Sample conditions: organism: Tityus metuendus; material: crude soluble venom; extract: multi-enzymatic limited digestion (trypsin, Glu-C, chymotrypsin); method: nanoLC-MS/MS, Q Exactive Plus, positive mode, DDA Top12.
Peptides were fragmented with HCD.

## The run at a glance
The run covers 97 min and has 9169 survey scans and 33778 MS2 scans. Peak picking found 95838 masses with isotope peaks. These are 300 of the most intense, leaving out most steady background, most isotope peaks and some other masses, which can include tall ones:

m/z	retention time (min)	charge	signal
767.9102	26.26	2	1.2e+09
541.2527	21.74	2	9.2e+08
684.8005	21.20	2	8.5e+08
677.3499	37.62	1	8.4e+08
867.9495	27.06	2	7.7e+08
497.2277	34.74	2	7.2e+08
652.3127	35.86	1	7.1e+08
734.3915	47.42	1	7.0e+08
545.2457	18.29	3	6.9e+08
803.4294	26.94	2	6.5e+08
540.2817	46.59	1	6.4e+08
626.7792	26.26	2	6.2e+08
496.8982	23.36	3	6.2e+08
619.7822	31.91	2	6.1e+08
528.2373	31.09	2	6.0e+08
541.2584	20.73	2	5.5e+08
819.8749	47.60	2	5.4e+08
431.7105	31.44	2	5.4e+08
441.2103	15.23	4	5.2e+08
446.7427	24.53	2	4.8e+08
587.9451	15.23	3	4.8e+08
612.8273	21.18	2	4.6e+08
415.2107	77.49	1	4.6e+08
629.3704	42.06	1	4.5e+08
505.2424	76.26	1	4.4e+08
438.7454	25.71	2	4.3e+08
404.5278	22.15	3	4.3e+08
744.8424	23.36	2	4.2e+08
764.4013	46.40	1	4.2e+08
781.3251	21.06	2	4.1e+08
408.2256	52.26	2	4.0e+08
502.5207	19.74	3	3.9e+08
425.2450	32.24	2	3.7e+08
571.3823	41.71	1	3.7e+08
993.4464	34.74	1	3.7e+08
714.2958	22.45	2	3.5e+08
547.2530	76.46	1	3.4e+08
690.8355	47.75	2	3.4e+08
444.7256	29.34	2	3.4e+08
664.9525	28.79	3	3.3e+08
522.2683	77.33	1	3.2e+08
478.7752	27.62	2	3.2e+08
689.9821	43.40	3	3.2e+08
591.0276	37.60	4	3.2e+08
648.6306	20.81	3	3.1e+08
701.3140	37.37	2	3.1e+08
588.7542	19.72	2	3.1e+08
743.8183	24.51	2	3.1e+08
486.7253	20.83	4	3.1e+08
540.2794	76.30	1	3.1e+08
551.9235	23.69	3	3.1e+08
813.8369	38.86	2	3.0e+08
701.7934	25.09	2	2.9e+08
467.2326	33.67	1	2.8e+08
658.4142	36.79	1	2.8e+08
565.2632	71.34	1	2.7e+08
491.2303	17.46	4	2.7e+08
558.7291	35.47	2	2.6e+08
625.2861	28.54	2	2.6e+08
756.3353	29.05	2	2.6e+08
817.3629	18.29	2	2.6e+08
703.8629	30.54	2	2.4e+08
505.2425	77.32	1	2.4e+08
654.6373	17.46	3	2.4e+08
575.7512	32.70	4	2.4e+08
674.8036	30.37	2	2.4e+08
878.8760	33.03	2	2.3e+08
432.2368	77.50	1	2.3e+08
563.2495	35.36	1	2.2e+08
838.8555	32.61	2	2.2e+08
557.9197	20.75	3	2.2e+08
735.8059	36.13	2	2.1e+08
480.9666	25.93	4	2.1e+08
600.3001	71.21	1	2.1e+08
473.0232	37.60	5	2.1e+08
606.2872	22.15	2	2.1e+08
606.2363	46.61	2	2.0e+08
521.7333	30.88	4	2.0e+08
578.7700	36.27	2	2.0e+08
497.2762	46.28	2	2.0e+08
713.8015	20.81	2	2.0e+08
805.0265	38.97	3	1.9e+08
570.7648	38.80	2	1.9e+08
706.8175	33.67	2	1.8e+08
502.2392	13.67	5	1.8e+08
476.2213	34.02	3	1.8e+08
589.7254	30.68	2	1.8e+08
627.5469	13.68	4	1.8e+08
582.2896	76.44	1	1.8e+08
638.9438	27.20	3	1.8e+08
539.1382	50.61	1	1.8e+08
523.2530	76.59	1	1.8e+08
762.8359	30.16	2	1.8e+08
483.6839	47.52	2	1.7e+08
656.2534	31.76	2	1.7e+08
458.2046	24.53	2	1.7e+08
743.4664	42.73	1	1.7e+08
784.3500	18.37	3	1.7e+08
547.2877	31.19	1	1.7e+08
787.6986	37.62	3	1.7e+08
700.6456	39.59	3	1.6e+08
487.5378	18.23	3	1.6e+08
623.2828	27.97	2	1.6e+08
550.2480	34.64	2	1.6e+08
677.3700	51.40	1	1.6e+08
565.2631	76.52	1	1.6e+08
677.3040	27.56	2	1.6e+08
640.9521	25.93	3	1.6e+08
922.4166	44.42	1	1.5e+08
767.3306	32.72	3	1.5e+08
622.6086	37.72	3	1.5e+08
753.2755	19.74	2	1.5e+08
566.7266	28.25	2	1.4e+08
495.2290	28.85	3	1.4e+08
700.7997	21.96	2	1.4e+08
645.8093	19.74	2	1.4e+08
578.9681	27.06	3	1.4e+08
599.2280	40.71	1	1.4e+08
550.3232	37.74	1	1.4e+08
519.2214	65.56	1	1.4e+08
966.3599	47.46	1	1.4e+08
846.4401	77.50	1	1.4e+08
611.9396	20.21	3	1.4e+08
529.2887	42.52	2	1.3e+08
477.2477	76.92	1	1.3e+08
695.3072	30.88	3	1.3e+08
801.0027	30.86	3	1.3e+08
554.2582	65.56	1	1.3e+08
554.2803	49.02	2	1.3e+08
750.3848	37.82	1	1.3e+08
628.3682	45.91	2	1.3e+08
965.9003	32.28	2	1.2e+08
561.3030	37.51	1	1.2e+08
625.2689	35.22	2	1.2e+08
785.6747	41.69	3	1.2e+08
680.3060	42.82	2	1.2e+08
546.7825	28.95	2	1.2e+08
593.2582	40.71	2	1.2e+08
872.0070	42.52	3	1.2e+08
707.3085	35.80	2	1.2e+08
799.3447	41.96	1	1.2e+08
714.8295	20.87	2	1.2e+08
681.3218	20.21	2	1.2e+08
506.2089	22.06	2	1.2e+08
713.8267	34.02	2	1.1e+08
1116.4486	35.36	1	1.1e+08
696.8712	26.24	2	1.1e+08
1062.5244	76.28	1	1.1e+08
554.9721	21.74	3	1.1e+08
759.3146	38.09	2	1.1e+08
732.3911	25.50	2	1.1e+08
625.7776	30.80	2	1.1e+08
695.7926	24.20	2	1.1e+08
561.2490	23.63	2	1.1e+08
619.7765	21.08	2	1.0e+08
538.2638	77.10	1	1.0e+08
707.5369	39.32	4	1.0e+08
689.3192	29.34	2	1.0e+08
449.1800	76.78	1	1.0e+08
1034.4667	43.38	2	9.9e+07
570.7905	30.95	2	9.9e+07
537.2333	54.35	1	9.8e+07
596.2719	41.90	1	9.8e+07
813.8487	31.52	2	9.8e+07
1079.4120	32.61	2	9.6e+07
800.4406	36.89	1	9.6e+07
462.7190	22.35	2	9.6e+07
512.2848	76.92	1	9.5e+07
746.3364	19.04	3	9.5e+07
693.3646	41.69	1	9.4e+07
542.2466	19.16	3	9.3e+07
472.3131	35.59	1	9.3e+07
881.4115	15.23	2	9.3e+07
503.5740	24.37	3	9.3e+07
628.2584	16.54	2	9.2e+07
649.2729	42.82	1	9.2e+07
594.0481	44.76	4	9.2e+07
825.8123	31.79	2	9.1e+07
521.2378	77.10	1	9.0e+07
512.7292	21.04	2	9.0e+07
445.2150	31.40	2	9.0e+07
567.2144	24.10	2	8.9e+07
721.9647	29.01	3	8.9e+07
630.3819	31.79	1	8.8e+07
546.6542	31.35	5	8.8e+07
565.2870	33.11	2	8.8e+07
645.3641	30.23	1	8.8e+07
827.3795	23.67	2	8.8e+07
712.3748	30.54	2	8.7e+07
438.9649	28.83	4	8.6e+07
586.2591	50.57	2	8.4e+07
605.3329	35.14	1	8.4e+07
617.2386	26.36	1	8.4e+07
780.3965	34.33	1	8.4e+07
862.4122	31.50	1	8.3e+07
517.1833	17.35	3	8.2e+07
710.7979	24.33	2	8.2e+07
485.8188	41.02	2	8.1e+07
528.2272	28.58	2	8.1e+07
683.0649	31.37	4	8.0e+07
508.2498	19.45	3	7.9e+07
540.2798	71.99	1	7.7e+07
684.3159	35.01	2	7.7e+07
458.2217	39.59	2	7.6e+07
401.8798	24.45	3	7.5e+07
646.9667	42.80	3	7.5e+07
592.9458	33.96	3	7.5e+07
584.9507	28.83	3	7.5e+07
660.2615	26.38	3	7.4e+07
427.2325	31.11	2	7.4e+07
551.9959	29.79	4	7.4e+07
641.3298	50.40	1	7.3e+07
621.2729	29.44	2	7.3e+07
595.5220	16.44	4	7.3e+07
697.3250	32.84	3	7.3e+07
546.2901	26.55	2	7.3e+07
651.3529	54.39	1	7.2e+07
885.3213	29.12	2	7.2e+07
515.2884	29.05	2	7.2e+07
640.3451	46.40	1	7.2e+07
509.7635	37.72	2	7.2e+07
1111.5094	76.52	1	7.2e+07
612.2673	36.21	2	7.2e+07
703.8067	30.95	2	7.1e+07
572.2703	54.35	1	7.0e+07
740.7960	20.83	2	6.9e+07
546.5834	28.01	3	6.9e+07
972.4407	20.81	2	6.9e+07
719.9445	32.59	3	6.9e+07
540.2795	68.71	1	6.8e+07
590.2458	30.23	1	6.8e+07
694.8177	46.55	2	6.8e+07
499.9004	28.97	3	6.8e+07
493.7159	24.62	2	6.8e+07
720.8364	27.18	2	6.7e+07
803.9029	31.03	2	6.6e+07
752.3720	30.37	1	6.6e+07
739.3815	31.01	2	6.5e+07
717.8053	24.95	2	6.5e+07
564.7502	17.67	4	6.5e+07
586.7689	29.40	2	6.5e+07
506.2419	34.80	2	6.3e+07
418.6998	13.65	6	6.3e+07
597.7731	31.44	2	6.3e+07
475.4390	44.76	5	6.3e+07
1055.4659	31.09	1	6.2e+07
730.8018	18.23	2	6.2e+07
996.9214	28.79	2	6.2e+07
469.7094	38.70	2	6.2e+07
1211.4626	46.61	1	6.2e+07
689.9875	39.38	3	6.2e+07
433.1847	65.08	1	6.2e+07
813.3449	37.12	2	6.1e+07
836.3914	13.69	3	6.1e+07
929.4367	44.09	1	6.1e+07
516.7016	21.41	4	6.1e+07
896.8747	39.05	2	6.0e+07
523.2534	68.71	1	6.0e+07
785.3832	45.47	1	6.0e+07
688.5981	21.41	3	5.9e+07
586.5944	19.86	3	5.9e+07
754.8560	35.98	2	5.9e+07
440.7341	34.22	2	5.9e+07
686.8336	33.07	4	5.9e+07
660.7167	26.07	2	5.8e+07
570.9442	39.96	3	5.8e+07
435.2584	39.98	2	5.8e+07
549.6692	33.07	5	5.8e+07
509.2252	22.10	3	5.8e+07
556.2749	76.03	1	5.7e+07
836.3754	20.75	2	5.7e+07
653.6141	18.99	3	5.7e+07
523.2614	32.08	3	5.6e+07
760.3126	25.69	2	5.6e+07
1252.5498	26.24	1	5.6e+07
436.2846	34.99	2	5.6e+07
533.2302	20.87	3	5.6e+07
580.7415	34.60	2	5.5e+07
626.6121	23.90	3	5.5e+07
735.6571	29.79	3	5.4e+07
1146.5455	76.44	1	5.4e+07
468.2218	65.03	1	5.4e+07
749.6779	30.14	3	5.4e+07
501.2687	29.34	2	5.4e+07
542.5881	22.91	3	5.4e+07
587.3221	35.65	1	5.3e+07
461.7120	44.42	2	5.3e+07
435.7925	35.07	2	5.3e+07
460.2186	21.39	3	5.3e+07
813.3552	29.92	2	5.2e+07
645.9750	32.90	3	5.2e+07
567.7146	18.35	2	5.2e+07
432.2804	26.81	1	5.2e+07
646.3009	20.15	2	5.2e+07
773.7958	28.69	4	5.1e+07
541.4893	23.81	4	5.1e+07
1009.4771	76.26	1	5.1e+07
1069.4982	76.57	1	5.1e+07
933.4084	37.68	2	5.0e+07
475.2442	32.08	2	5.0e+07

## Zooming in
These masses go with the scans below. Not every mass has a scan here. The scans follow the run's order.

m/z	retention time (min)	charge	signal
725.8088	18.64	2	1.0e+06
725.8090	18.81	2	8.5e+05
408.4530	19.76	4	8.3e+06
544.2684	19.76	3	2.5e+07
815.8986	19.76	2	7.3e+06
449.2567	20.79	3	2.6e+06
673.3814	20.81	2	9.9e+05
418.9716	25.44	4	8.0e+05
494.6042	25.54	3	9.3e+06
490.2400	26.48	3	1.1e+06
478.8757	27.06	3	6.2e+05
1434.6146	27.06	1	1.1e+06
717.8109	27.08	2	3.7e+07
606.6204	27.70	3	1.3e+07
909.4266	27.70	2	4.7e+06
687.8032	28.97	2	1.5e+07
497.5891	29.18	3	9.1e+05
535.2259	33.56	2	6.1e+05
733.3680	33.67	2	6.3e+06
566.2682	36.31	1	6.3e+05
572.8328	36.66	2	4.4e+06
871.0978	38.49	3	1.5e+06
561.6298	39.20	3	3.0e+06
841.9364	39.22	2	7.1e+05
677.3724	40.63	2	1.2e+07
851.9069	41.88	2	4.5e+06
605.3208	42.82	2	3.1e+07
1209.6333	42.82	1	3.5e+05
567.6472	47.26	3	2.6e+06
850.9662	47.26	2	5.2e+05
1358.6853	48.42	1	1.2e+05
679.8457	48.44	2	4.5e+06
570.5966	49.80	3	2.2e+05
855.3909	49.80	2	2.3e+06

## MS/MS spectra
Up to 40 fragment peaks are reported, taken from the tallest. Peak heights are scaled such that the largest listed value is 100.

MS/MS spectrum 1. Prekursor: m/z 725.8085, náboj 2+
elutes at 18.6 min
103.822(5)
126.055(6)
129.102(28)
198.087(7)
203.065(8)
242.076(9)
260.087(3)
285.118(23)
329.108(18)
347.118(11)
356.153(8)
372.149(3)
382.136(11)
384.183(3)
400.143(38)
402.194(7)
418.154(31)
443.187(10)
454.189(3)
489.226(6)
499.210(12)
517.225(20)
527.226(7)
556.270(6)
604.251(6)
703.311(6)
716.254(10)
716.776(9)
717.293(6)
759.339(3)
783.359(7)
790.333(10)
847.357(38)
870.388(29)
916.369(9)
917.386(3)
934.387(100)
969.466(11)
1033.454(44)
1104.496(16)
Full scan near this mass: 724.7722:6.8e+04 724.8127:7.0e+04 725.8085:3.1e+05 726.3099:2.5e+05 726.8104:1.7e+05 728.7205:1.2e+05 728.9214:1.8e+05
Match: DSGSAVSGSM(ox)LSAHE
Est. probability: 0.99
Runners-up: n/a
Ions assigned: 203.07: b2, 242.08: b3-H2O, 260.09: b3, 285.12: y2, 329.11: b4-H2O, 347.12: b4, 356.15: y3, 400.14: b5-H2O, 418.15: b5, 443.19: y4, 489.23: a6, 499.21: b6-H2O, 517.23: b6, 556.27: y5, 604.25: b7, 703.31: y6, 717.29: p-NH3++, 783.36: y8-CH4SO, 790.33: y7, 847.36: y8, 870.39: y9-CH4SO, 916.37: y9-H2O, 934.39: y9, 1033.45: y10, 1104.50: y11

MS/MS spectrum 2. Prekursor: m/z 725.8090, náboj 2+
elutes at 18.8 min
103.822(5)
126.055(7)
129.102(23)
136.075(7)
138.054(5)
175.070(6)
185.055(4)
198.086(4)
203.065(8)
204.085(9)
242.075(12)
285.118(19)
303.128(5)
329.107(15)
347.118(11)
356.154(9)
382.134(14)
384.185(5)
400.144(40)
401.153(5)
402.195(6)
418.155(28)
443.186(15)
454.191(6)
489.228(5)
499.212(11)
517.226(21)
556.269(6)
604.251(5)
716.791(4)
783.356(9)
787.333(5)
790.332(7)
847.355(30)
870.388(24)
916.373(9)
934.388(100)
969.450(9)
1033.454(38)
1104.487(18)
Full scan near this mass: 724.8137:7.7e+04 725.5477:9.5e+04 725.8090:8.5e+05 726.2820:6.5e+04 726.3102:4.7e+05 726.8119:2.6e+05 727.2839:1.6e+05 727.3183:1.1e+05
The same precursor as scan 1 and at about the same time. Recurring here: scan 1's y3, y4, y5, y7, y8, y9, y10 and y11.
Match: DSGSAVSGSM(ox)LSAHE
Est. probability: 0.99
Runners-up: n/a
Ions assigned: 175.07: a2, 185.06: b2-H2O, 203.07: b2, 242.08: b3-H2O, 285.12: y2, 303.13: int. SGSA, 329.11: b4-H2O, 347.12: b4, 356.15: y3, 400.14: b5-H2O, 418.16: b5, 443.19: y4, 489.23: a6, 499.21: b6-H2O, 517.23: b6, 556.27: y5, 604.25: b7, 716.79: p-H2O++, 783.36: y8-CH4SO, 790.33: y7, 847.36: y8, 870.39: y9-CH4SO, 916.37: y9-H2O, 934.39: y9, 969.45: y10-CH4SO, 1033.45: y10, 1104.49: y11

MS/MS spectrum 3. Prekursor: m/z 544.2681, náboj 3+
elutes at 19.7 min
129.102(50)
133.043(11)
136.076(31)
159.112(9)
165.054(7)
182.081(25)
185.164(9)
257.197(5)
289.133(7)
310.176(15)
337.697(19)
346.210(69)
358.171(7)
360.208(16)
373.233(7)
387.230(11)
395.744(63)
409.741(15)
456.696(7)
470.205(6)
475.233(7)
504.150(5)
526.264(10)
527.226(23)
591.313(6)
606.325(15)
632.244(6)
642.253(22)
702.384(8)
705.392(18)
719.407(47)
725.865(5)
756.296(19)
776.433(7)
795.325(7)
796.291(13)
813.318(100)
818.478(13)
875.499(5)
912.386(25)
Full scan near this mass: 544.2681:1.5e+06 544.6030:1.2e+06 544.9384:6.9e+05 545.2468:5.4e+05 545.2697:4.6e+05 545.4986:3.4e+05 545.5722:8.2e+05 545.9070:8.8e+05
Match: KKEGYLVGNDGCKYG
Est. probability: 0.99
Runners-up: n/a
Ions assigned: 129.10: b2++, 136.08: imm. Y, 257.20: b2, 289.13: int. GCK, 360.21: b6++, 409.74: b7++, 456.70: y9++, 470.21: y4, 527.23: y5, 606.33: b5, 642.25: y6, 702.38: b6-NH3, 719.41: b6, 756.30: y7, 796.29: y8-NH3, 813.32: y8, 818.48: b7, 875.50: b8, 912.39: y9

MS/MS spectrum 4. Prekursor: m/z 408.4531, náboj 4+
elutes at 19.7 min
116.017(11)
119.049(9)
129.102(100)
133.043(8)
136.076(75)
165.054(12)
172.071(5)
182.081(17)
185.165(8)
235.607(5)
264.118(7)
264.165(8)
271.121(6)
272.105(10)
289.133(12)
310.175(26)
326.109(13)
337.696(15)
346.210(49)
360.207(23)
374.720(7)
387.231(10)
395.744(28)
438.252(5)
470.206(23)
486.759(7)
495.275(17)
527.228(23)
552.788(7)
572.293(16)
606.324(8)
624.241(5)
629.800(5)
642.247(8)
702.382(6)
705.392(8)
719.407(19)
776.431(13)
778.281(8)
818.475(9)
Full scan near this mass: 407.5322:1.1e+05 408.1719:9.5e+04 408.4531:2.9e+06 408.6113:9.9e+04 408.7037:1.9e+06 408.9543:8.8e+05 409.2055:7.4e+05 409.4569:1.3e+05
The same neutral mass as scan 3, in a different charge state and at about the same time. Shared peaks include scan 3's b2++, b5, b6, b6++, b7, y4 and y5.
Match: KKEGYLVGNDGCKYG
Est. probability: 0.99
Runners-up: n/a
Ions assigned: 129.10: b2++, 136.08: imm. Y, 172.07: int. GN, 235.61: y4++, 264.12: y5++, 289.13: int. GCK, 360.21: b6++, 438.25: b8++, 470.21: y4, 486.76: b9-NH3++, 495.28: b9++, 527.23: y5, 552.79: b10++, 572.29: b11-H2O++, 606.32: b5, 624.24: y6-H2O, 702.38: b6-NH3, 719.41: b6, 818.48: b7

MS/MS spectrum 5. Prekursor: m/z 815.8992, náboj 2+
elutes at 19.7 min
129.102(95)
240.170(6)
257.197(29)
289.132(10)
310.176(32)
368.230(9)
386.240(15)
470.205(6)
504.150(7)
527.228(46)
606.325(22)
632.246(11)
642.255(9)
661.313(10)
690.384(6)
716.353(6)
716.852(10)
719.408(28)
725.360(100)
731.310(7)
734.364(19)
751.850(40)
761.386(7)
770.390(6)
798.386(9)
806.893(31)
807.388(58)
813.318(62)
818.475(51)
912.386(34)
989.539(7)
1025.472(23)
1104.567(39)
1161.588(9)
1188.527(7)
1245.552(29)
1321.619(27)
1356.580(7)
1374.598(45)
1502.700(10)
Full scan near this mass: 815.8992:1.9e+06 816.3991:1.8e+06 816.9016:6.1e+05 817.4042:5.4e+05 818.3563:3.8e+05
The same neutral mass as scan 4, in a different charge state and at about the same time. Recurring here: scan 4's b5, b6, b7, y4 and y5.
Match: KKEGYLVGNDGCKYG
Est. probability: 0.99
Runners-up: n/a
Ions assigned: 240.17: b2-NH3, 257.20: b2, 289.13: int. GCK, 368.23: b3-H2O, 386.24: b3, 470.21: y4, 527.23: y5, 606.33: b5, 642.26: y6, 719.41: b6, 751.85: y14++, 806.89: p-H2O++, 807.39: p-NH3++, 813.32: y8, 818.48: b7, 912.39: y9, 989.54: b9, 1025.47: y10, 1104.57: b10, 1161.59: b11, 1188.53: y11, 1245.55: y12, 1356.58: y13-H2O, 1374.60: y13, 1502.70: y14

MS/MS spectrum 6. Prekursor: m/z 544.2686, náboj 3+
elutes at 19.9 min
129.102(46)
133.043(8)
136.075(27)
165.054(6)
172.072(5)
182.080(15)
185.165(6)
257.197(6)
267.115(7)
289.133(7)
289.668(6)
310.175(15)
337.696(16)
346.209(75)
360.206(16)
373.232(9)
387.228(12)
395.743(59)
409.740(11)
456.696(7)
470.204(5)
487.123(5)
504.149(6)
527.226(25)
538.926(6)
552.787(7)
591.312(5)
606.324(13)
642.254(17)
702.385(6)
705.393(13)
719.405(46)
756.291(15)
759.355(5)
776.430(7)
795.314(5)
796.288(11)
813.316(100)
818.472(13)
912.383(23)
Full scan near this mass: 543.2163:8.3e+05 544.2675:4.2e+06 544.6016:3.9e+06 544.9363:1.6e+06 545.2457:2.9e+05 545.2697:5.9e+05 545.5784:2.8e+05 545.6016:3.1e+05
The same neutral mass as scan 5, in a different charge state and at about the same time. Shared peaks include that scan's b5, b6, b7, y4, y5, y6, y8 and y9.
Match: KKEGYLVGNDGCKYG
Est. probability: 0.99
Runners-up: n/a
Ions assigned: 129.10: b2++, 136.08: imm. Y, 172.07: int. GN, 257.20: b2, 289.13: int. GCK, 360.21: b6++, 409.74: b7++, 456.70: y9++, 470.20: y4, 527.23: y5, 552.79: b10++, 606.32: b5, 642.25: y6, 702.39: b6-NH3, 719.41: b6, 756.29: y7, 795.31: y8-H2O, 796.29: y8-NH3, 813.32: y8, 818.47: b7, 912.38: y9

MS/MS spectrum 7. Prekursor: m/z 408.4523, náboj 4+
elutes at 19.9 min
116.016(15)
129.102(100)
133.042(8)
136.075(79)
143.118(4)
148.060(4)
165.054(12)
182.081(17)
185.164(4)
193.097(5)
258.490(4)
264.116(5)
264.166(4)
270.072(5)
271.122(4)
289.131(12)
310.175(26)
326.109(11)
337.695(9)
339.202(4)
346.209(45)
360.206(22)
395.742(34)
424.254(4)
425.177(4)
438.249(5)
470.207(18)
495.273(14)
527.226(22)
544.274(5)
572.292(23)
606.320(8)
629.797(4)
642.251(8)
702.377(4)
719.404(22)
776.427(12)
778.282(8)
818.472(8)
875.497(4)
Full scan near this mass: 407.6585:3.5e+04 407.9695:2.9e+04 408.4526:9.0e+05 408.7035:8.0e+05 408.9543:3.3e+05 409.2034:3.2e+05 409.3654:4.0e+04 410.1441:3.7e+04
The same neutral mass as scan 3, at another charge and at about the same time. Recurring here: scan 3's b5, b6, b6++, b7, b8, y4, y5 and y6.
Match: KKEGYLVGNDGCKYG
Est. probability: 0.99
Runners-up: n/a
Ions assigned: 129.10: b2++, 136.08: imm. Y, 264.12: y5++, 289.13: int. GCK, 360.21: b6++, 438.25: b8++, 470.21: y4, 495.27: b9++, 527.23: y5, 544.27: b10-NH3++, 572.29: b11-H2O++, 606.32: b5, 642.25: y6, 702.38: b6-NH3, 719.40: b6, 818.47: b7, 875.50: b8

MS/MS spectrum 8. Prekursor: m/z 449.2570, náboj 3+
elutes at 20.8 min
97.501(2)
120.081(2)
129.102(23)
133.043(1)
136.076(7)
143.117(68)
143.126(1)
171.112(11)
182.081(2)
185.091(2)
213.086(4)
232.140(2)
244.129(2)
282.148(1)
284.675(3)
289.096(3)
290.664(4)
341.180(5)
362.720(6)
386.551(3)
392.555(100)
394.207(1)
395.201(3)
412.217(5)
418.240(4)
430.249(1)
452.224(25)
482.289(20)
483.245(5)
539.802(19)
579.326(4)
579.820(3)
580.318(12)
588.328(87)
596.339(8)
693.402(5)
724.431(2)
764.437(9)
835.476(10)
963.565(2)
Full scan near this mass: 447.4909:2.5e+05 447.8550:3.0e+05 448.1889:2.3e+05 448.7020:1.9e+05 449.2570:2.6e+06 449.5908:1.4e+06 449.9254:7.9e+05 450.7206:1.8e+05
Match: GLPDKAAIKGYGR
Est. probability: 0.99
Runners-up: n/a
Ions assigned: 136.08: imm. Y, 143.12: a2, 171.11: b2, 185.09: int. PD-CO, 213.09: int. PD, 232.14: y2, 244.13: int. DK, 282.15: y5-NH3++, 290.66: y5++, 341.18: int. PDK, 392.56: y11+++, 395.20: y3, 412.22: int. PDKA, 418.24: y8++, 430.25: y12+++, 452.22: y4, 482.29: y9++, 539.80: y10++, 579.33: y11-H2O++, 579.82: y11-NH3++, 580.32: y5, 588.33: y11++, 596.34: int. PDKAAI, 693.40: y6, 764.44: y7, 835.48: y8, 963.57: y9

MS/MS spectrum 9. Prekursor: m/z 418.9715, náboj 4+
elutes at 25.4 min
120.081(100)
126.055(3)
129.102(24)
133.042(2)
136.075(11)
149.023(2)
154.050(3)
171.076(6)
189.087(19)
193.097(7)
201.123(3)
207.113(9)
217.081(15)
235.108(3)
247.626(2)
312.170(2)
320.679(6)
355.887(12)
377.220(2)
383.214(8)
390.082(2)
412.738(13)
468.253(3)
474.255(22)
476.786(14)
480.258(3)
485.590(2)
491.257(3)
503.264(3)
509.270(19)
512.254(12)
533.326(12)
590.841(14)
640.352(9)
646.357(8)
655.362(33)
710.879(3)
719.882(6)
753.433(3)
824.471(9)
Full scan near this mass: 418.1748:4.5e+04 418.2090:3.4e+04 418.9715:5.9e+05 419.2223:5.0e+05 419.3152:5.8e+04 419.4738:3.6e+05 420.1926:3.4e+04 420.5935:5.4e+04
Match: FSEEDLKAIKEHRA
Est. probability: 0.99
Runners-up: n/a
Ions assigned: 120.08: imm. F, 189.09: int. SE-CO, 207.11: a2, 217.08: int. SE, 235.11: b2, 247.63: y4-H2O++, 320.68: y5++, 355.89: y9+++, 377.22: y6++, 383.21: y3, 412.74: y7++, 476.79: y8++, 480.26: y12+++, 509.27: y13+++, 512.25: y4, 533.33: y9++, 590.84: y10++, 640.35: y5, 646.36: y11-H2O++, 655.36: y11++, 710.88: y12-H2O++, 719.88: y12++, 753.43: y6, 824.47: y7

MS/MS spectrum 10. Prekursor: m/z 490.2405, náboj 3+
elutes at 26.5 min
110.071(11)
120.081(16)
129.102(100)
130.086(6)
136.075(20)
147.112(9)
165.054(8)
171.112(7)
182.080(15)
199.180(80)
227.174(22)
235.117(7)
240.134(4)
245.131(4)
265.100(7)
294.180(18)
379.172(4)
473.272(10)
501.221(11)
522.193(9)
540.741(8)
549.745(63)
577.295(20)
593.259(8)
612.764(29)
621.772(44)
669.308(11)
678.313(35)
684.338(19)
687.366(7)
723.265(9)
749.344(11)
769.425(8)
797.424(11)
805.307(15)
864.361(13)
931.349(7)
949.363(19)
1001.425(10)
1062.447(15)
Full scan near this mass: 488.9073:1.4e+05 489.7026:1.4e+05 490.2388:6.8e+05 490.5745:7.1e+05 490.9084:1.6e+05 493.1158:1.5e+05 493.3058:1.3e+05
Match: ILGSPHDGDGPEKF
Est. probability: 0.99
Runners-up: n/a
Ions assigned: 110.07: imm. H, 120.08: imm. F, 171.11: int. LG, 199.18: a2, 227.17: b2, 235.12: int. PH, 294.18: y2, 379.17: int. GSPH, 501.22: y9++, 522.19: int. PHDGD, 540.74: y10-H2O++, 549.75: y10++, 577.30: y5, 593.26: y11++, 612.76: y12-H2O++, 621.77: y12++, 669.31: y13-H2O++, 678.31: y13++, 749.34: y7, 1001.43: y9

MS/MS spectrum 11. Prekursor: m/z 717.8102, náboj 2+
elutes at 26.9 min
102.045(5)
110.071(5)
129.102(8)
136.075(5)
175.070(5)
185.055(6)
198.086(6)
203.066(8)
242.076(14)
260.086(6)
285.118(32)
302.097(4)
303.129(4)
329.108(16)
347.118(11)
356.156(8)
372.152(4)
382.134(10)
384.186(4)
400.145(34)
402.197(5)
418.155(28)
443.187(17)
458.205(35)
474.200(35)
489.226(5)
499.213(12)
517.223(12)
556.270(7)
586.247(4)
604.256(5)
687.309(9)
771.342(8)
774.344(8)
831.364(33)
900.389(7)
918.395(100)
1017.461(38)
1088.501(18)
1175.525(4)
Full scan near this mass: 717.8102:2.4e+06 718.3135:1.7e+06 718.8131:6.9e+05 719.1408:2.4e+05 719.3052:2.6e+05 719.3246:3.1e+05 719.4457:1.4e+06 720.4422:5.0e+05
Against scan 1, this peptide measures about 16.00 Da lighter. The peaks in common include scan 1's b4, b5, b6, b7, y2, y3, y4 and y5. Shifted by that mass: scan 1's y6 to 687.31, y7 to 774.34, y8 to 831.36, y9 to 918.40, y10 to 1017.46.
Match: DSGSAVSGSMLSAHE
Est. probability: 0.99
Runners-up: n/a
Ions assigned: 110.07: imm. H, 175.07: a2, 185.06: b2-H2O, 203.07: b2, 242.08: b3-H2O, 260.09: b3, 285.12: y2, 303.13: int. SGSA, 329.11: b4-H2O, 347.12: b4, 356.16: y3, 400.15: b5-H2O, 418.16: b5, 443.19: y4, 489.23: a6, 499.21: b6-H2O, 517.22: b6, 556.27: y5, 586.25: b7-H2O, 604.26: b7, 687.31: y6, 774.34: y7, 831.36: y8, 900.39: y9-H2O, 918.40: y9, 1017.46: y10, 1088.50: y11, 1175.53: y12

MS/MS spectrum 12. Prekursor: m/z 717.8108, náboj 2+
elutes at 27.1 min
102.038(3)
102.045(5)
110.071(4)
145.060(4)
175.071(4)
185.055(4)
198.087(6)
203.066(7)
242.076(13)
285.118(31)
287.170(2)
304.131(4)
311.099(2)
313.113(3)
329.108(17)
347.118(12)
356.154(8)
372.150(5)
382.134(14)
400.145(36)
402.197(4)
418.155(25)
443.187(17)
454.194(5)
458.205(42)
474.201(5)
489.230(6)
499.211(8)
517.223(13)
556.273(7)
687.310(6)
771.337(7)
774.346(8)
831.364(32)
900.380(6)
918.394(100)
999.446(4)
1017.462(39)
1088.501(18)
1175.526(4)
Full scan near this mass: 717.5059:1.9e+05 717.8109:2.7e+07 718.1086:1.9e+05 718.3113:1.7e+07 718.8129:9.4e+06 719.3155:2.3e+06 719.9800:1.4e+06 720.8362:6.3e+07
Same precursor as scan 11 and at about the same time. The peaks in common include that scan's y5, y6, y7, y8, y9, y10, y11 and y12.
Match: DSGSAVSGSMLSAHE
Est. probability: 0.99
Runners-up: n/a
Ions assigned: 110.07: imm. H, 145.06: int. SG, 175.07: a2, 185.06: b2-H2O, 203.07: b2, 242.08: b3-H2O, 285.12: y2, 329.11: b4-H2O, 347.12: b4, 356.15: y3, 400.15: b5-H2O, 418.16: b5, 443.19: y4, 489.23: a6, 499.21: b6-H2O, 517.22: b6, 556.27: y5, 687.31: y6, 774.35: y7, 831.36: y8, 900.38: y9-H2O, 918.39: y9, 999.45: y10-H2O, 1017.46: y10, 1088.50: y11, 1175.53: y12

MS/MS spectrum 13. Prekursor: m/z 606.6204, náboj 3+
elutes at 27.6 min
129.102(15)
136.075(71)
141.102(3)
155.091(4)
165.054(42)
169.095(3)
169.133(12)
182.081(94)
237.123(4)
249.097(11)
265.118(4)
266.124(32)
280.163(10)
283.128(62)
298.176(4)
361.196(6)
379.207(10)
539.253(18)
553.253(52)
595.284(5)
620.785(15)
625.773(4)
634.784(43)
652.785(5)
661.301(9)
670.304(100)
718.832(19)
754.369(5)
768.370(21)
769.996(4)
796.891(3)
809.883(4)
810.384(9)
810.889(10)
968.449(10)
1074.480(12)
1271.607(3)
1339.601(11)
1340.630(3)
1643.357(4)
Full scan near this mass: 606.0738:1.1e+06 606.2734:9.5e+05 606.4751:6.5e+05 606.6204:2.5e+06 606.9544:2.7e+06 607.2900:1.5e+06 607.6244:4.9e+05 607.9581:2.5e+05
Match: HQITDTTNGHYAPVTY
Est. probability: 0.99
Runners-up: n/a
Ions assigned: 136.08: imm. Y, 141.10: int. AP-CO, 169.10: int. AP, 182.08: y1, 249.10: b2-NH3, 265.12: y2-H2O, 266.12: b2, 280.16: int. PVT-H2O, 283.13: y2, 298.18: int. PVT, 361.20: b3-H2O, 379.21: b3, 553.25: b10++, 595.28: b5, 625.77: b11-H2O++, 634.78: b11++, 661.30: b12-H2O++, 670.30: b12++, 718.83: b13++, 768.37: b14++, 809.88: b15-H2O++, 810.38: b15-NH3++, 810.89: b15-NH3++ iso1, 968.45: b9, 1339.60: b12

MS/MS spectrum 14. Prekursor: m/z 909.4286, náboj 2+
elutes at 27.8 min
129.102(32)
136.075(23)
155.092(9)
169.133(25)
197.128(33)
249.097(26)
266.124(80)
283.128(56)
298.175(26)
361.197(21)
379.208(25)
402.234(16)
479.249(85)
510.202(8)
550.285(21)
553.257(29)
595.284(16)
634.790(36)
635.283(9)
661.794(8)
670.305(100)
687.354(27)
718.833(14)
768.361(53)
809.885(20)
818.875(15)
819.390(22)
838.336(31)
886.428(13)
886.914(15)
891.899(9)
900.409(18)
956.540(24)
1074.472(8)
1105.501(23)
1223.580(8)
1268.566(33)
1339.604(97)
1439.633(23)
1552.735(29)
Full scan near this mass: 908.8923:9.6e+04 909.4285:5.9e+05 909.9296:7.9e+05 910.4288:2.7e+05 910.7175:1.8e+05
The same neutral mass as scan 13, in a different charge state and at about the same time. The peaks in common include scan 13's b5, b10++, b11++, b12, b12++, b13++, b14++ and y2.
Match: HQITDTTNGHYAPVTY
Est. probability: 0.99
Runners-up: n/a
Ions assigned: 136.08: imm. Y, 169.13: int. PV-CO, 197.13: int. PV, 249.10: b2-NH3, 266.12: b2, 283.13: y2, 298.18: int. PVT, 361.20: b3-H2O, 379.21: b3, 479.25: y4, 550.29: y5, 553.26: b10++, 595.28: b5, 634.79: b11++, 661.79: b12-NH3++, 670.31: b12++, 718.83: b13++, 768.36: b14++, 809.89: b15-H2O++, 818.88: b15++, 900.41: p-H2O++, 1105.50: b10, 1223.58: y11, 1268.57: b11, 1339.60: b12, 1439.63: y13, 1552.74: y14

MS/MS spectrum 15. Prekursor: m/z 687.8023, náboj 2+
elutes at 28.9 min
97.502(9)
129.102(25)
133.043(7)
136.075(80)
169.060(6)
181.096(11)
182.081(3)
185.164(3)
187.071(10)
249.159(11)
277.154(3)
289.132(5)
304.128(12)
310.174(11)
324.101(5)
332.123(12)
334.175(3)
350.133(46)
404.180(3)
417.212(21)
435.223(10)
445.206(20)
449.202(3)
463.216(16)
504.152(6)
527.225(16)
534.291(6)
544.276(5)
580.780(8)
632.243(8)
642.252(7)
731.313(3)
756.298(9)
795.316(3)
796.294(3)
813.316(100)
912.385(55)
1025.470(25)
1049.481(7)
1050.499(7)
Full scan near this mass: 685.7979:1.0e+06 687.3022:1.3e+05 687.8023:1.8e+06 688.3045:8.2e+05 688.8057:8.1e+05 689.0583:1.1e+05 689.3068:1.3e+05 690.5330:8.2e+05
Against scan 7, this peptide measures about 256.19 Da lighter. Shared peaks include scan 7's y5 and y6. Shifted by that mass: scan 7's b5 to 350.13 (b3 here), b6 to 463.22 (b4 here).
Match: EGYLVGNDGCKYG
Est. probability: 0.99
Runners-up: n/a
Ions assigned: 136.08: imm. Y, 169.06: b2-H2O, 187.07: b2, 249.16: int. YL-CO, 277.15: int. YL, 289.13: int. GCK, 332.12: b3-H2O, 334.18: int. GYL, 350.13: b3, 435.22: a4, 445.21: b4-H2O, 463.22: b4, 527.23: y5, 544.28: b5-H2O, 642.25: y6, 756.30: y7, 796.29: y8-NH3, 813.32: y8, 912.39: y9, 1025.47: y10

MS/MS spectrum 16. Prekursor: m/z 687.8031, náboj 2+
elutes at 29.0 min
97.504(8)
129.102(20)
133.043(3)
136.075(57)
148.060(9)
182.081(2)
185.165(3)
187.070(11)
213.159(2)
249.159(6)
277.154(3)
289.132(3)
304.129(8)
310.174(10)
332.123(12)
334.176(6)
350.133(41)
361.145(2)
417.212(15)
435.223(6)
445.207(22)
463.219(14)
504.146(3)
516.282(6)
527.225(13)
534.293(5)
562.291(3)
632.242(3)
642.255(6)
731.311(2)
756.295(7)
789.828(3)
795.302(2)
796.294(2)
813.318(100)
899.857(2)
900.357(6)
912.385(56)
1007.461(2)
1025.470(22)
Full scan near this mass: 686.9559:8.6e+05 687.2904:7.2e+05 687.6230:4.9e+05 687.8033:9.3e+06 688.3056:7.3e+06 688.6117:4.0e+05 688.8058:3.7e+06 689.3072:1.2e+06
The same precursor as scan 15 and at about the same time. Recurring here: that scan's b3, b4, y5, y6, y7, y8, y9 and y10.
Match: EGYLVGNDGCKYG
Est. probability: 0.99
Runners-up: n/a
Ions assigned: 136.08: imm. Y, 185.17: int. LV-CO, 187.07: b2, 213.16: int. LV, 249.16: int. YL-CO, 277.15: int. YL, 289.13: int. GCK, 332.12: b3-H2O, 334.18: int. GYL, 350.13: b3, 435.22: a4, 445.21: b4-H2O, 463.22: b4, 527.23: y5, 534.29: a5, 562.29: b5, 642.26: y6, 756.30: y7, 795.30: y8-H2O, 796.29: y8-NH3, 813.32: y8, 912.39: y9, 1007.46: y10-H2O, 1025.47: y10

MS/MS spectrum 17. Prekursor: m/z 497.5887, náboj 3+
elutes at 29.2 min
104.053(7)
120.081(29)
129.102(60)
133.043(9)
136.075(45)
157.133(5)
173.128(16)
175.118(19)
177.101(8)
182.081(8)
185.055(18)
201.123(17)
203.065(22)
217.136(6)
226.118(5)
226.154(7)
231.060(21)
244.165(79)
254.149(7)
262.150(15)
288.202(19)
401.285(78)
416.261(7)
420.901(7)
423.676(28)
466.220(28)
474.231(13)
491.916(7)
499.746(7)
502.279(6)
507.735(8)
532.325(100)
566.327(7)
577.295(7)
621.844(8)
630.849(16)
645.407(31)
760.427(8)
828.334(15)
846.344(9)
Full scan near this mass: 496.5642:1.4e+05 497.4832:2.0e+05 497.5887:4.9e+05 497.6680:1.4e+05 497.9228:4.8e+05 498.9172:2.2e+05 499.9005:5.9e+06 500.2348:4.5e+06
Match: DDEKDKDIMLIR
Est. probability: 0.99
Runners-up: n/a
Ions assigned: 104.05: imm. M, 175.12: y1, 203.07: a2, 231.06: b2, 288.20: y2, 401.29: y3, 420.90: y10+++, 423.68: b7++, 491.92: p-NH3+++, 502.28: y8++, 532.33: y4, 566.33: y9++, 621.84: y10-H2O++, 630.85: y10++, 645.41: y5, 828.33: b7-H2O, 846.34: b7

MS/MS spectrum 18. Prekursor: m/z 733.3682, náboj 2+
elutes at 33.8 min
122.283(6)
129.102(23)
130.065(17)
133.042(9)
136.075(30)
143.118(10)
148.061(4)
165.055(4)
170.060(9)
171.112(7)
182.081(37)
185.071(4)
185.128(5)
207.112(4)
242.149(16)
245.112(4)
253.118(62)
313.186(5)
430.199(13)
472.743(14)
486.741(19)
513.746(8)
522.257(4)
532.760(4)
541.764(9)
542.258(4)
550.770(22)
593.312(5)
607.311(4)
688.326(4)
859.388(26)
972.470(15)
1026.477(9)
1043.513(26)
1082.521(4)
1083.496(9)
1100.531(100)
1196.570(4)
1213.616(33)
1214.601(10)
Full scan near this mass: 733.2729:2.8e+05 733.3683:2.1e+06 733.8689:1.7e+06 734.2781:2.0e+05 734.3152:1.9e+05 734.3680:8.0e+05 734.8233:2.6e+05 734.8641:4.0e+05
Match: KADGSTQGNIAGIAY
Est. probability: 0.98
Runners-up: n/a
Ions assigned: 136.08: imm. Y, 143.12: int. GI-CO, 171.11: int. GI, 182.08: y1, 185.13: int. IA, 242.15: int. IAG, 253.12: y2, 313.19: int. AGIA, 430.20: b9++, 486.74: b10++, 513.75: b11-NH3++, 522.26: b11++, 541.76: b12-H2O++, 542.26: b6-H2O, 550.77: b12++, 607.31: b13++, 688.33: b7, 859.39: b9, 972.47: b10, 1026.48: b11-NH3, 1043.51: b11, 1082.52: b12-H2O, 1083.50: b12-NH3, 1100.53: b12, 1213.62: b13

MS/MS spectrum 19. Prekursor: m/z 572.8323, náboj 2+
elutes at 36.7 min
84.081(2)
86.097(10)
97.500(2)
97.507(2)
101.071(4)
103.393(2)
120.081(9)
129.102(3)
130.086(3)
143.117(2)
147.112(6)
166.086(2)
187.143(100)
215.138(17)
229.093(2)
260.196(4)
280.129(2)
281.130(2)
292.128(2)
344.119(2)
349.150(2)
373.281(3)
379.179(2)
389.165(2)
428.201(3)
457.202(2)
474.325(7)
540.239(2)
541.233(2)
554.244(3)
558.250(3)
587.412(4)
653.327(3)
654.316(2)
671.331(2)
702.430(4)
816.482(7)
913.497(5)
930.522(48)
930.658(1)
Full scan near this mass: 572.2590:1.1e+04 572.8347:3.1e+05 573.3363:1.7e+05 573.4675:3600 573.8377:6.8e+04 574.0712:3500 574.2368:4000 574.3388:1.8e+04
Match: TINNDITLLK
Est. probability: 0.99
Runners-up: n/a
Ions assigned: 84.08: imm. K-NH3, 86.10: imm. L/I, 129.10: y1-H2O, 130.09: y1-NH3, 147.11: y1, 187.14: a2, 215.14: b2, 229.09: int. NN, 260.20: y2, 344.12: int. NND, 373.28: y3, 457.20: int. INND, 474.33: y4, 540.24: b5-H2O, 558.25: b5, 587.41: y5, 653.33: b6-H2O, 654.32: b6-NH3, 671.33: b6, 702.43: y6, 816.48: y7, 913.50: y8-NH3, 930.52: y8

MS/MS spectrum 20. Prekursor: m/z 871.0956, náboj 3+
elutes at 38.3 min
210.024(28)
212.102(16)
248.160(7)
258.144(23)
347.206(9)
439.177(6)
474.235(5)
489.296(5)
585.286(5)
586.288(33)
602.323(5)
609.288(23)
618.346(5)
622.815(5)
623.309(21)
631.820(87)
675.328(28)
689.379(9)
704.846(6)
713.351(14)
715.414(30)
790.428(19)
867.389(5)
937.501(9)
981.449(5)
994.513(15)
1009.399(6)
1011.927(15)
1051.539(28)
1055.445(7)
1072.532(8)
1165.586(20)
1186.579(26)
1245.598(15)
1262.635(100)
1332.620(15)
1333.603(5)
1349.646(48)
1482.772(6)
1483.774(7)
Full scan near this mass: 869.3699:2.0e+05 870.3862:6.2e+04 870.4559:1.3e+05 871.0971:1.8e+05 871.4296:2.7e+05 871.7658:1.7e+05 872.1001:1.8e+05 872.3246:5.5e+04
Match: KAFPSAINQDNYPNGGFTAEQITK
Est. probability: 0.99
Runners-up: n/a
Ions assigned: 212.10: int. PN, 248.16: y2, 347.21: b3, 489.30: y4, 585.29: b11-NH3++, 602.32: b6, 618.35: y5, 622.82: y12-H2O++, 623.31: y12-NH3++, 631.82: y12++, 675.33: b12++, 689.38: y6, 704.85: y13-NH3++, 713.35: y13++, 715.41: b7, 790.43: y7, 937.50: y8, 994.51: y9, 1051.54: y10, 1072.53: b10, 1165.59: y11, 1186.58: b11, 1245.60: y12-NH3, 1262.64: y12, 1332.62: b12-NH3, 1349.65: b12

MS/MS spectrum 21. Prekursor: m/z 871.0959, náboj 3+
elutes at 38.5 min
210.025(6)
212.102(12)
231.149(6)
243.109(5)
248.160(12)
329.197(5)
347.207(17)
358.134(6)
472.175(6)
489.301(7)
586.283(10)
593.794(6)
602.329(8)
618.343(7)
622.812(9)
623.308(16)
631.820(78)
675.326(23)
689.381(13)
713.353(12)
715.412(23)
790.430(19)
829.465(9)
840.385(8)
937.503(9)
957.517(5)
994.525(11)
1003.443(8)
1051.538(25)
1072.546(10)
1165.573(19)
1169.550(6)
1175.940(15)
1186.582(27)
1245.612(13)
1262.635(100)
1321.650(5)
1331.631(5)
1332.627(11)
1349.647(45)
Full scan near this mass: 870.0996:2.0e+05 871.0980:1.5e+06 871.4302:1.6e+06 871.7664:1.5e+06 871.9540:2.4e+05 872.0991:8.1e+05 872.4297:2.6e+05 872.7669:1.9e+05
The same precursor as scan 20 and at about the same time. Shared peaks include that scan's y7, y8, y9, y10, y11, y12, y12++ and y13++.
Match: KAFPSAINQDNYPNGGFTAEQITK
Est. probability: 0.99
Runners-up: n/a
Ions assigned: 212.10: int. PN, 243.11: int. NQ, 248.16: y2, 329.20: b3-H2O, 347.21: b3, 358.13: int. NQD, 472.18: int. NQDN, 489.30: y4, 593.79: b11++, 602.33: b6, 618.34: y5, 622.81: y12-H2O++, 623.31: y12-NH3++, 631.82: y12++, 675.33: b12++, 689.38: y6, 713.35: y13++, 715.41: b7, 790.43: y7, 937.50: y8, 957.52: b9, 994.53: y9, 1051.54: y10, 1072.55: b10, 1165.57: y11, 1169.55: b11-NH3, 1186.58: b11, 1245.61: y12-NH3, 1262.64: y12, 1321.65: a12, 1331.63: b12-H2O, 1332.63: b12-NH3, 1349.65: b12

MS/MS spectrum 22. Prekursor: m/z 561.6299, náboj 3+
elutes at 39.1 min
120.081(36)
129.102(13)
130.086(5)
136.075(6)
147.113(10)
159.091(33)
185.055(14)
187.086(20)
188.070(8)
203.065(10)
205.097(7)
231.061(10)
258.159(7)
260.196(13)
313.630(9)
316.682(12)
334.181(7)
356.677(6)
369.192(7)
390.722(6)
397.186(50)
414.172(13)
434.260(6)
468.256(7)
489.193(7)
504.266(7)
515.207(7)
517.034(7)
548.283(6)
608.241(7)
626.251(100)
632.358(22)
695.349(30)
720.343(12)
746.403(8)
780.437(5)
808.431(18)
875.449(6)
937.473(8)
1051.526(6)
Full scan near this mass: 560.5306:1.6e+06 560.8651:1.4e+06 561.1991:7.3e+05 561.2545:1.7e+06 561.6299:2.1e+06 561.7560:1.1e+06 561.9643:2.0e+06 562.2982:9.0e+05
Match: IRDYFLENPTSLSK
Est. probability: 0.98
Runners-up: n/a
Ions assigned: 120.08: imm. F, 129.10: y1-H2O, 130.09: y1-NH3, 136.08: imm. Y, 147.11: y1, 316.68: y6++, 434.26: y4, 548.28: b4, 632.36: y6, 695.35: b5, 746.40: y7, 780.44: a6, 808.43: b6, 875.45: y8, 937.47: b7, 1051.53: b8

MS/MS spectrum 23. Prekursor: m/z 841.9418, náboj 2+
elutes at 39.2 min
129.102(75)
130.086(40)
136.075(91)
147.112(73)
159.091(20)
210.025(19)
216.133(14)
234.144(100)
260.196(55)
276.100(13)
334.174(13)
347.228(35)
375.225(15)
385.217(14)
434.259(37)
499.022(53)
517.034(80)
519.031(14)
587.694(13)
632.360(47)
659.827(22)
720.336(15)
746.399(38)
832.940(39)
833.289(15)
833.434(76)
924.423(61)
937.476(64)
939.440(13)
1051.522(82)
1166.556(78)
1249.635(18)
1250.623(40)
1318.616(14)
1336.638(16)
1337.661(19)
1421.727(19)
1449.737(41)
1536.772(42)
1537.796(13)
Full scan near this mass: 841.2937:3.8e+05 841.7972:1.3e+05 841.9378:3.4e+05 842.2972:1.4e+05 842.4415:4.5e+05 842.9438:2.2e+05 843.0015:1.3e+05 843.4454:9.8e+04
The same neutral mass as scan 22, in a different charge state and at about the same time. Shared peaks include that scan's b7, b8, y1, y4, y6 and y7.
Match: IRDYFLENPTSLSK
Est. probability: 0.99
Runners-up: n/a
Ions assigned: 129.10: y1-H2O, 130.09: y1-NH3, 136.08: imm. Y, 147.11: y1, 216.13: y2-H2O, 234.14: y2, 347.23: y3, 385.22: b3, 434.26: y4, 632.36: y6, 659.83: b11-H2O++, 746.40: y7, 832.94: p-H2O++, 833.43: p-NH3++, 937.48: b7, 1051.52: b8, 1249.64: b10, 1336.64: b11, 1449.74: b12, 1536.77: b13

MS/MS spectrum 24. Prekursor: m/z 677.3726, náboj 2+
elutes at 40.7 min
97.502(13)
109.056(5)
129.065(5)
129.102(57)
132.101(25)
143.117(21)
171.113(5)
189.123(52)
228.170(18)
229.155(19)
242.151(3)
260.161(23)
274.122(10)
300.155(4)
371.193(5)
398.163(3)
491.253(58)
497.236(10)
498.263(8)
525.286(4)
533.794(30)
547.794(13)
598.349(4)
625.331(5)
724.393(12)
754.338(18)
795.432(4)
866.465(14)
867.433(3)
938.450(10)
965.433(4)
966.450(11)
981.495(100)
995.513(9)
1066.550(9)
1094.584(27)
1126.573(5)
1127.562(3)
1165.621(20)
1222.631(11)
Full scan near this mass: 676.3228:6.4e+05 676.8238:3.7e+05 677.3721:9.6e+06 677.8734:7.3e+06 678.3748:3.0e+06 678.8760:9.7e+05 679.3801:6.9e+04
Match: VKPNGEVAADLAGL
Est. probability: 0.99
Runners-up: n/a
Ions assigned: 129.07: int. AG, 132.10: y1, 171.11: y2-H2O, 189.12: y2, 228.17: b2, 242.15: y3-H2O, 260.16: y3, 300.16: int. EVA, 371.19: int. EVAA, 398.16: int. PNGE, 491.25: b10++, 497.24: int. PNGEV, 547.79: b11++, 625.33: b6, 724.39: b7, 795.43: b8, 866.47: b9, 981.50: b10, 1094.58: b11, 1126.57: y12, 1165.62: b12, 1222.63: b13

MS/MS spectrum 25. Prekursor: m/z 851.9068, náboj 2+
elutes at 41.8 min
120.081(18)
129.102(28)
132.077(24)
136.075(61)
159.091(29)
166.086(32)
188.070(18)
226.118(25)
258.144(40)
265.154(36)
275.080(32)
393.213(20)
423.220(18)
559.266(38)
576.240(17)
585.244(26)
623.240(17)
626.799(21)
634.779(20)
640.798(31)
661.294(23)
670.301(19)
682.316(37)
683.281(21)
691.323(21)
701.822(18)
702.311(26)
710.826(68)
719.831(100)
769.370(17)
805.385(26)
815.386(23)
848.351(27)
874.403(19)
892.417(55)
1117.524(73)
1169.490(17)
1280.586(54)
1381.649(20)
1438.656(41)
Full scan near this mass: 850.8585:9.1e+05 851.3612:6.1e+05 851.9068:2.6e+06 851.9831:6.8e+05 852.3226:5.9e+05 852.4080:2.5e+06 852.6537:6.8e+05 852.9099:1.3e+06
Match: LGVPHDGESPQYTGVF
Est. probability: 0.90
Runners-up: n/a
Ions assigned: 120.08: imm. F, 136.08: imm. Y, 166.09: y1, 226.12: int. PQ, 258.14: int. TGV, 265.15: y2, 423.22: y4, 559.27: b11++, 623.24: int. PHDGES, 640.80: b12++, 682.32: b13-H2O++, 691.32: b13++, 710.83: b14-H2O++, 719.83: b14++, 769.37: b15++, 805.39: b8, 874.40: b9-H2O, 892.42: b9, 1117.52: b11, 1280.59: b12, 1438.66: b14

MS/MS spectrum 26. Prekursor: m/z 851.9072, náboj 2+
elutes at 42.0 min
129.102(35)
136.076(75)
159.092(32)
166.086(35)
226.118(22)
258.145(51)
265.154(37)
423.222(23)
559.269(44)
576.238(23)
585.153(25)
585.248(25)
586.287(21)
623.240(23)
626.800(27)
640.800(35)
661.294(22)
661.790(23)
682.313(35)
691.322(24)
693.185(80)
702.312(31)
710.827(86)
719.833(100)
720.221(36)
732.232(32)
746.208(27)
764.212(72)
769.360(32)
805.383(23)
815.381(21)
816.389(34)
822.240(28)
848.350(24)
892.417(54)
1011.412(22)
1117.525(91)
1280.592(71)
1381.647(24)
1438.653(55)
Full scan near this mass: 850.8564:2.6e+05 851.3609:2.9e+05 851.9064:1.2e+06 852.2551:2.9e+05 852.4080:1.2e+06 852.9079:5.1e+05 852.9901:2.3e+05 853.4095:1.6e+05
Same precursor as scan 25 and at about the same time. Shared peaks include that scan's b12++, b13++, b14, b14++, b15++, y1, y2 and y4.
Match: LGVPHDGESPQYTGVF
Est. probability: 0.90
Runners-up: n/a
Ions assigned: 136.08: imm. Y, 166.09: y1, 226.12: int. PQ, 258.15: int. TGV, 265.15: y2, 423.22: y4, 559.27: b11++, 586.29: y5, 623.24: int. PHDGES, 640.80: b12++, 682.31: b13-H2O++, 691.32: b13++, 710.83: b14-H2O++, 719.83: b14++, 769.36: b15++, 805.38: b8, 892.42: b9, 1117.53: b11, 1280.59: b12, 1381.65: b13, 1438.65: b14

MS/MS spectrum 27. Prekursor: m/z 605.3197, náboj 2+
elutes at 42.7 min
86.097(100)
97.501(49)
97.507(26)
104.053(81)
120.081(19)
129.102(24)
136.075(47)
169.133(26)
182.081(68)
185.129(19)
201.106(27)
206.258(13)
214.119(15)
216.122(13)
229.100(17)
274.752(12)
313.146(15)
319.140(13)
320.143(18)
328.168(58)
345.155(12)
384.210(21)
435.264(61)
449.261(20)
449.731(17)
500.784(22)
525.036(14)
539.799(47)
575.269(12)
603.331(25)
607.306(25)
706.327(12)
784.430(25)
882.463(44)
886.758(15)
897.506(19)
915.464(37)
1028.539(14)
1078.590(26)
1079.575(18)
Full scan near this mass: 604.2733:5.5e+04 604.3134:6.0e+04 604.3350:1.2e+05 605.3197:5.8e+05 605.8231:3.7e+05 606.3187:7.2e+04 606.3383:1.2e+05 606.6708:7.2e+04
Match: MPVFKPTNIY
Est. probability: 0.90
Runners-up: n/a
Ions assigned: 86.10: imm. L/I, 104.05: imm. M, 120.08: imm. F, 136.08: imm. Y, 182.08: y1, 201.11: a2, 229.10: b2, 328.17: b3, 449.73: b8-NH3++, 539.80: y9++, 603.33: b5, 607.31: y5, 882.46: y7, 915.46: b8, 1078.59: y9

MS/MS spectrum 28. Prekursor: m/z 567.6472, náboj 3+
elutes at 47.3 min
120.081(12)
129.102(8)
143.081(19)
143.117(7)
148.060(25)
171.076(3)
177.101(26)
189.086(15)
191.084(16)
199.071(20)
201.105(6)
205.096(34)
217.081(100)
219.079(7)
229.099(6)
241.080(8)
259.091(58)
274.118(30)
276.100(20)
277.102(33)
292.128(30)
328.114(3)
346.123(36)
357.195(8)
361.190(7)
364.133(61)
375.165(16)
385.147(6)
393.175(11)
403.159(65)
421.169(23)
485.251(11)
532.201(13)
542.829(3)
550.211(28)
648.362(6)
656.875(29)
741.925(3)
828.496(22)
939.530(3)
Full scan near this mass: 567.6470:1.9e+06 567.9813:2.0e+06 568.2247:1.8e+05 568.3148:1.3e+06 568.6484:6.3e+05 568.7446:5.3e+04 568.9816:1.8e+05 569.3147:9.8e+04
Match: SMGIPMKQPMLINLK
Est. probability: 0.90
Runners-up: n/a
Ions assigned: 129.10: y1-H2O, 191.08: a2, 219.08: b2, 276.10: b3, 542.83: y9++, 648.36: y11-NH3++, 656.88: y11++, 741.93: y13++, 828.50: y7, 939.53: y8-NH3

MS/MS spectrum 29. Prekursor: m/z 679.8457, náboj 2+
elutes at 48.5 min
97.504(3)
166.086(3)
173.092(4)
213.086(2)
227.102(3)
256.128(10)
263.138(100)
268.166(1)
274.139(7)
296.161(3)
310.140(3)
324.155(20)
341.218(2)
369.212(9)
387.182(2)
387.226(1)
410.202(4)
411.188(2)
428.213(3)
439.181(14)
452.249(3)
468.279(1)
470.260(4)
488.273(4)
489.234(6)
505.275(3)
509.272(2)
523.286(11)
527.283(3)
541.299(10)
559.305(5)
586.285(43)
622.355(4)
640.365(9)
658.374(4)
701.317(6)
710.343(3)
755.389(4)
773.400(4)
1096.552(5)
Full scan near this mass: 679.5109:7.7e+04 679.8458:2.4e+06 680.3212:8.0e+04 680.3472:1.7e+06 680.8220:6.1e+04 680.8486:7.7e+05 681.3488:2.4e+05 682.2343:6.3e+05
Match: TATITAVDPPEPF
Est. probability: 0.99
Runners-up: n/a
Ions assigned: 166.09: y1, 173.09: b2, 213.09: int. DP, 227.10: int. PE, 256.13: b3-H2O, 263.14: y2, 274.14: b3, 310.14: int. DPP, 324.16: int. PPE, 369.21: b4-H2O, 387.23: b4, 439.18: int. DPPE, 470.26: b5-H2O, 488.27: b5, 489.23: y4, 541.30: b6-H2O, 559.31: b6, 586.29: y5, 640.37: b7-H2O, 658.37: b7, 701.32: y6, 755.39: b8-H2O, 773.40: b8, 1096.55: b11

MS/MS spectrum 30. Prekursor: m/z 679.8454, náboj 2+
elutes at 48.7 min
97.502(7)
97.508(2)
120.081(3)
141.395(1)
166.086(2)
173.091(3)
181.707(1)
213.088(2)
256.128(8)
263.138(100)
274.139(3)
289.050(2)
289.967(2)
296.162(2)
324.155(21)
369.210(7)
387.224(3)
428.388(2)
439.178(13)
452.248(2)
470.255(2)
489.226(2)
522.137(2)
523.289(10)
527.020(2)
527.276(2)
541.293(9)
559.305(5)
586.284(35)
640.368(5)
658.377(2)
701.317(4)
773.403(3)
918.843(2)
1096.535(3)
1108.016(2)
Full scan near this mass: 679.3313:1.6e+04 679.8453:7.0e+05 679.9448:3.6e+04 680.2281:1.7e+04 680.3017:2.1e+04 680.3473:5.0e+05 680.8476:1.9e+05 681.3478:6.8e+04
The same precursor as scan 29 and at about the same time. Recurring here: that scan's b7, b8, b11, y1, y2, y4, y5 and y6.
Match: TATITAVDPPEPF
Est. probability: 0.99
Runners-up: n/a
Ions assigned: 120.08: imm. F, 166.09: y1, 173.09: b2, 213.09: int. DP, 256.13: b3-H2O, 263.14: y2, 274.14: b3, 324.16: int. PPE, 369.21: b4-H2O, 387.22: b4, 439.18: int. DPPE, 470.26: b5-H2O, 489.23: y4, 541.29: b6-H2O, 559.31: b6, 586.28: y5, 640.37: b7-H2O, 658.38: b7, 701.32: y6, 773.40: b8, 1096.54: b11

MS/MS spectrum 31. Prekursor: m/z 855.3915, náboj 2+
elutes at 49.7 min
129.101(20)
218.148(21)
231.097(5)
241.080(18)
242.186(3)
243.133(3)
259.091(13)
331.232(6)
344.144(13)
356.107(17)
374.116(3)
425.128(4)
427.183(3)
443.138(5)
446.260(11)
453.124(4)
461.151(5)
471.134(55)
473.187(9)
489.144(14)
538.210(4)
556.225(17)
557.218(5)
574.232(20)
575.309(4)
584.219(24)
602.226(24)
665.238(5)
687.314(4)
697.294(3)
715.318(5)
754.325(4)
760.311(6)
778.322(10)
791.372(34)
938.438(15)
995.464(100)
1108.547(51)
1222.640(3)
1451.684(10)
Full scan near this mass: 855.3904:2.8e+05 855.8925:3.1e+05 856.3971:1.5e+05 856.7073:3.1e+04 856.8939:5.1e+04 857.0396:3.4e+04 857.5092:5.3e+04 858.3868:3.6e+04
Match: EEDDLLGFSEEDLKA
Est. probability: 0.99
Runners-up: n/a
Ions assigned: 218.15: y2, 231.10: a2, 241.08: b2-H2O, 242.19: int. LK, 259.09: b2, 331.23: y3, 344.14: int. DDL, 356.11: b3-H2O, 374.12: b3, 446.26: y4, 461.15: a4, 471.13: b4-H2O, 473.19: int. EDDL, 489.14: b4, 574.23: a5, 575.31: y5, 584.22: b5-H2O, 602.23: b5, 687.31: y6-NH3, 697.29: b6-H2O, 715.32: b6, 754.33: b7-H2O, 791.37: y7, 938.44: y8, 995.46: y9, 1108.55: y10, 1451.68: y13

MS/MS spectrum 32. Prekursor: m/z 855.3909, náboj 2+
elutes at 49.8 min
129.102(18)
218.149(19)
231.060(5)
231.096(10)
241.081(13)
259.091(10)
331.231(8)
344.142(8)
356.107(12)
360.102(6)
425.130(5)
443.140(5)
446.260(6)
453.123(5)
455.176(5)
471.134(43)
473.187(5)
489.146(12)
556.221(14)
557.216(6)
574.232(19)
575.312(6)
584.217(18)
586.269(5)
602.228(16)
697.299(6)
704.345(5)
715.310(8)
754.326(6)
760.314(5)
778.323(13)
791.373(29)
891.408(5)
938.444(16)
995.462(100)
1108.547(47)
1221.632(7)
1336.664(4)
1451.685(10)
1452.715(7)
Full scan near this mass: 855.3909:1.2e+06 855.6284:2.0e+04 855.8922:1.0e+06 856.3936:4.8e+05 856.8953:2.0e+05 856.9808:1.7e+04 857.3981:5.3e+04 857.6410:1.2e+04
The same precursor as scan 31 and at about the same time. Recurring here: scan 31's y2, y3, y4, y7, y8, y9, y10 and y13.
Match: EEDDLLGFSEEDLKA
Est. probability: 0.99
Runners-up: n/a
Ions assigned: 218.15: y2, 231.06: int. DD, 231.10: a2, 241.08: b2-H2O, 259.09: b2, 331.23: y3, 344.14: int. DDL, 356.11: b3-H2O, 360.10: int. EDD, 446.26: y4, 471.13: b4-H2O, 473.19: int. EDDL, 489.15: b4, 574.23: a5, 584.22: b5-H2O, 602.23: b5, 697.30: b6-H2O, 704.35: y6, 715.31: b6, 754.33: b7-H2O, 791.37: y7, 938.44: y8, 995.46: y9, 1108.55: y10, 1221.63: y11, 1336.66: y12, 1451.69: y13

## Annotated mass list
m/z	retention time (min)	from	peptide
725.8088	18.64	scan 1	DSGSAVSGSM(ox)LSAHE
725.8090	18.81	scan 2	DSGSAVSGSM(ox)LSAHE
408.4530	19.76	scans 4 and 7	KKEGYLVGNDGCKYG
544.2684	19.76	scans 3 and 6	KKEGYLVGNDGCKYG
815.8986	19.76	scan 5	KKEGYLVGNDGCKYG
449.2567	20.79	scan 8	GLPDKAAIKGYGR
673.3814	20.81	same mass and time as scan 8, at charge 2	GLPDKAAIKGYGR
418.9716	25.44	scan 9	FSEEDLKAIKEHRA
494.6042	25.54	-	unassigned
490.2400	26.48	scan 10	ILGSPHDGDGPEKF
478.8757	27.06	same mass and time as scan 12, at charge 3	DSGSAVSGSMLSAHE
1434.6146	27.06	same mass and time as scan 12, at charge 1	DSGSAVSGSMLSAHE
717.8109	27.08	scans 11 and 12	DSGSAVSGSMLSAHE
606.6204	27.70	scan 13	HQITDTTNGHYAPVTY
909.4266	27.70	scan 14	HQITDTTNGHYAPVTY
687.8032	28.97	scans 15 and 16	EGYLVGNDGCKYG
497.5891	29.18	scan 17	DDEKDKDIMLIR
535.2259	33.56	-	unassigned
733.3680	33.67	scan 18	KADGSTQGNIAGIAY
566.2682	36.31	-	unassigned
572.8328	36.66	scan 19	TINNDITLLK
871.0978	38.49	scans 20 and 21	KAFPSAINQDNYPNGGFTAEQITK
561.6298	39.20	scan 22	IRDYFLENPTSLSK
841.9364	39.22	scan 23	IRDYFLENPTSLSK
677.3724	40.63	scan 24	VKPNGEVAADLAGL
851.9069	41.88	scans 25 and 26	LGVPHDGESPQYTGVF
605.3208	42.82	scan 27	MPVFKPTNIY
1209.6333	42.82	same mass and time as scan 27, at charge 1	MPVFKPTNIY
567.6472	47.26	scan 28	SMGIPMKQPMLINLK
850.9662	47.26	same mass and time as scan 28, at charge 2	SMGIPMKQPMLINLK
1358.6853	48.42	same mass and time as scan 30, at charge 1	TATITAVDPPEPF
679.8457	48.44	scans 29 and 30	TATITAVDPPEPF
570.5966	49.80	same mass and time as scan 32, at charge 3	EEDDLLGFSEEDLKA
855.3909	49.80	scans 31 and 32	EEDDLLGFSEEDLKA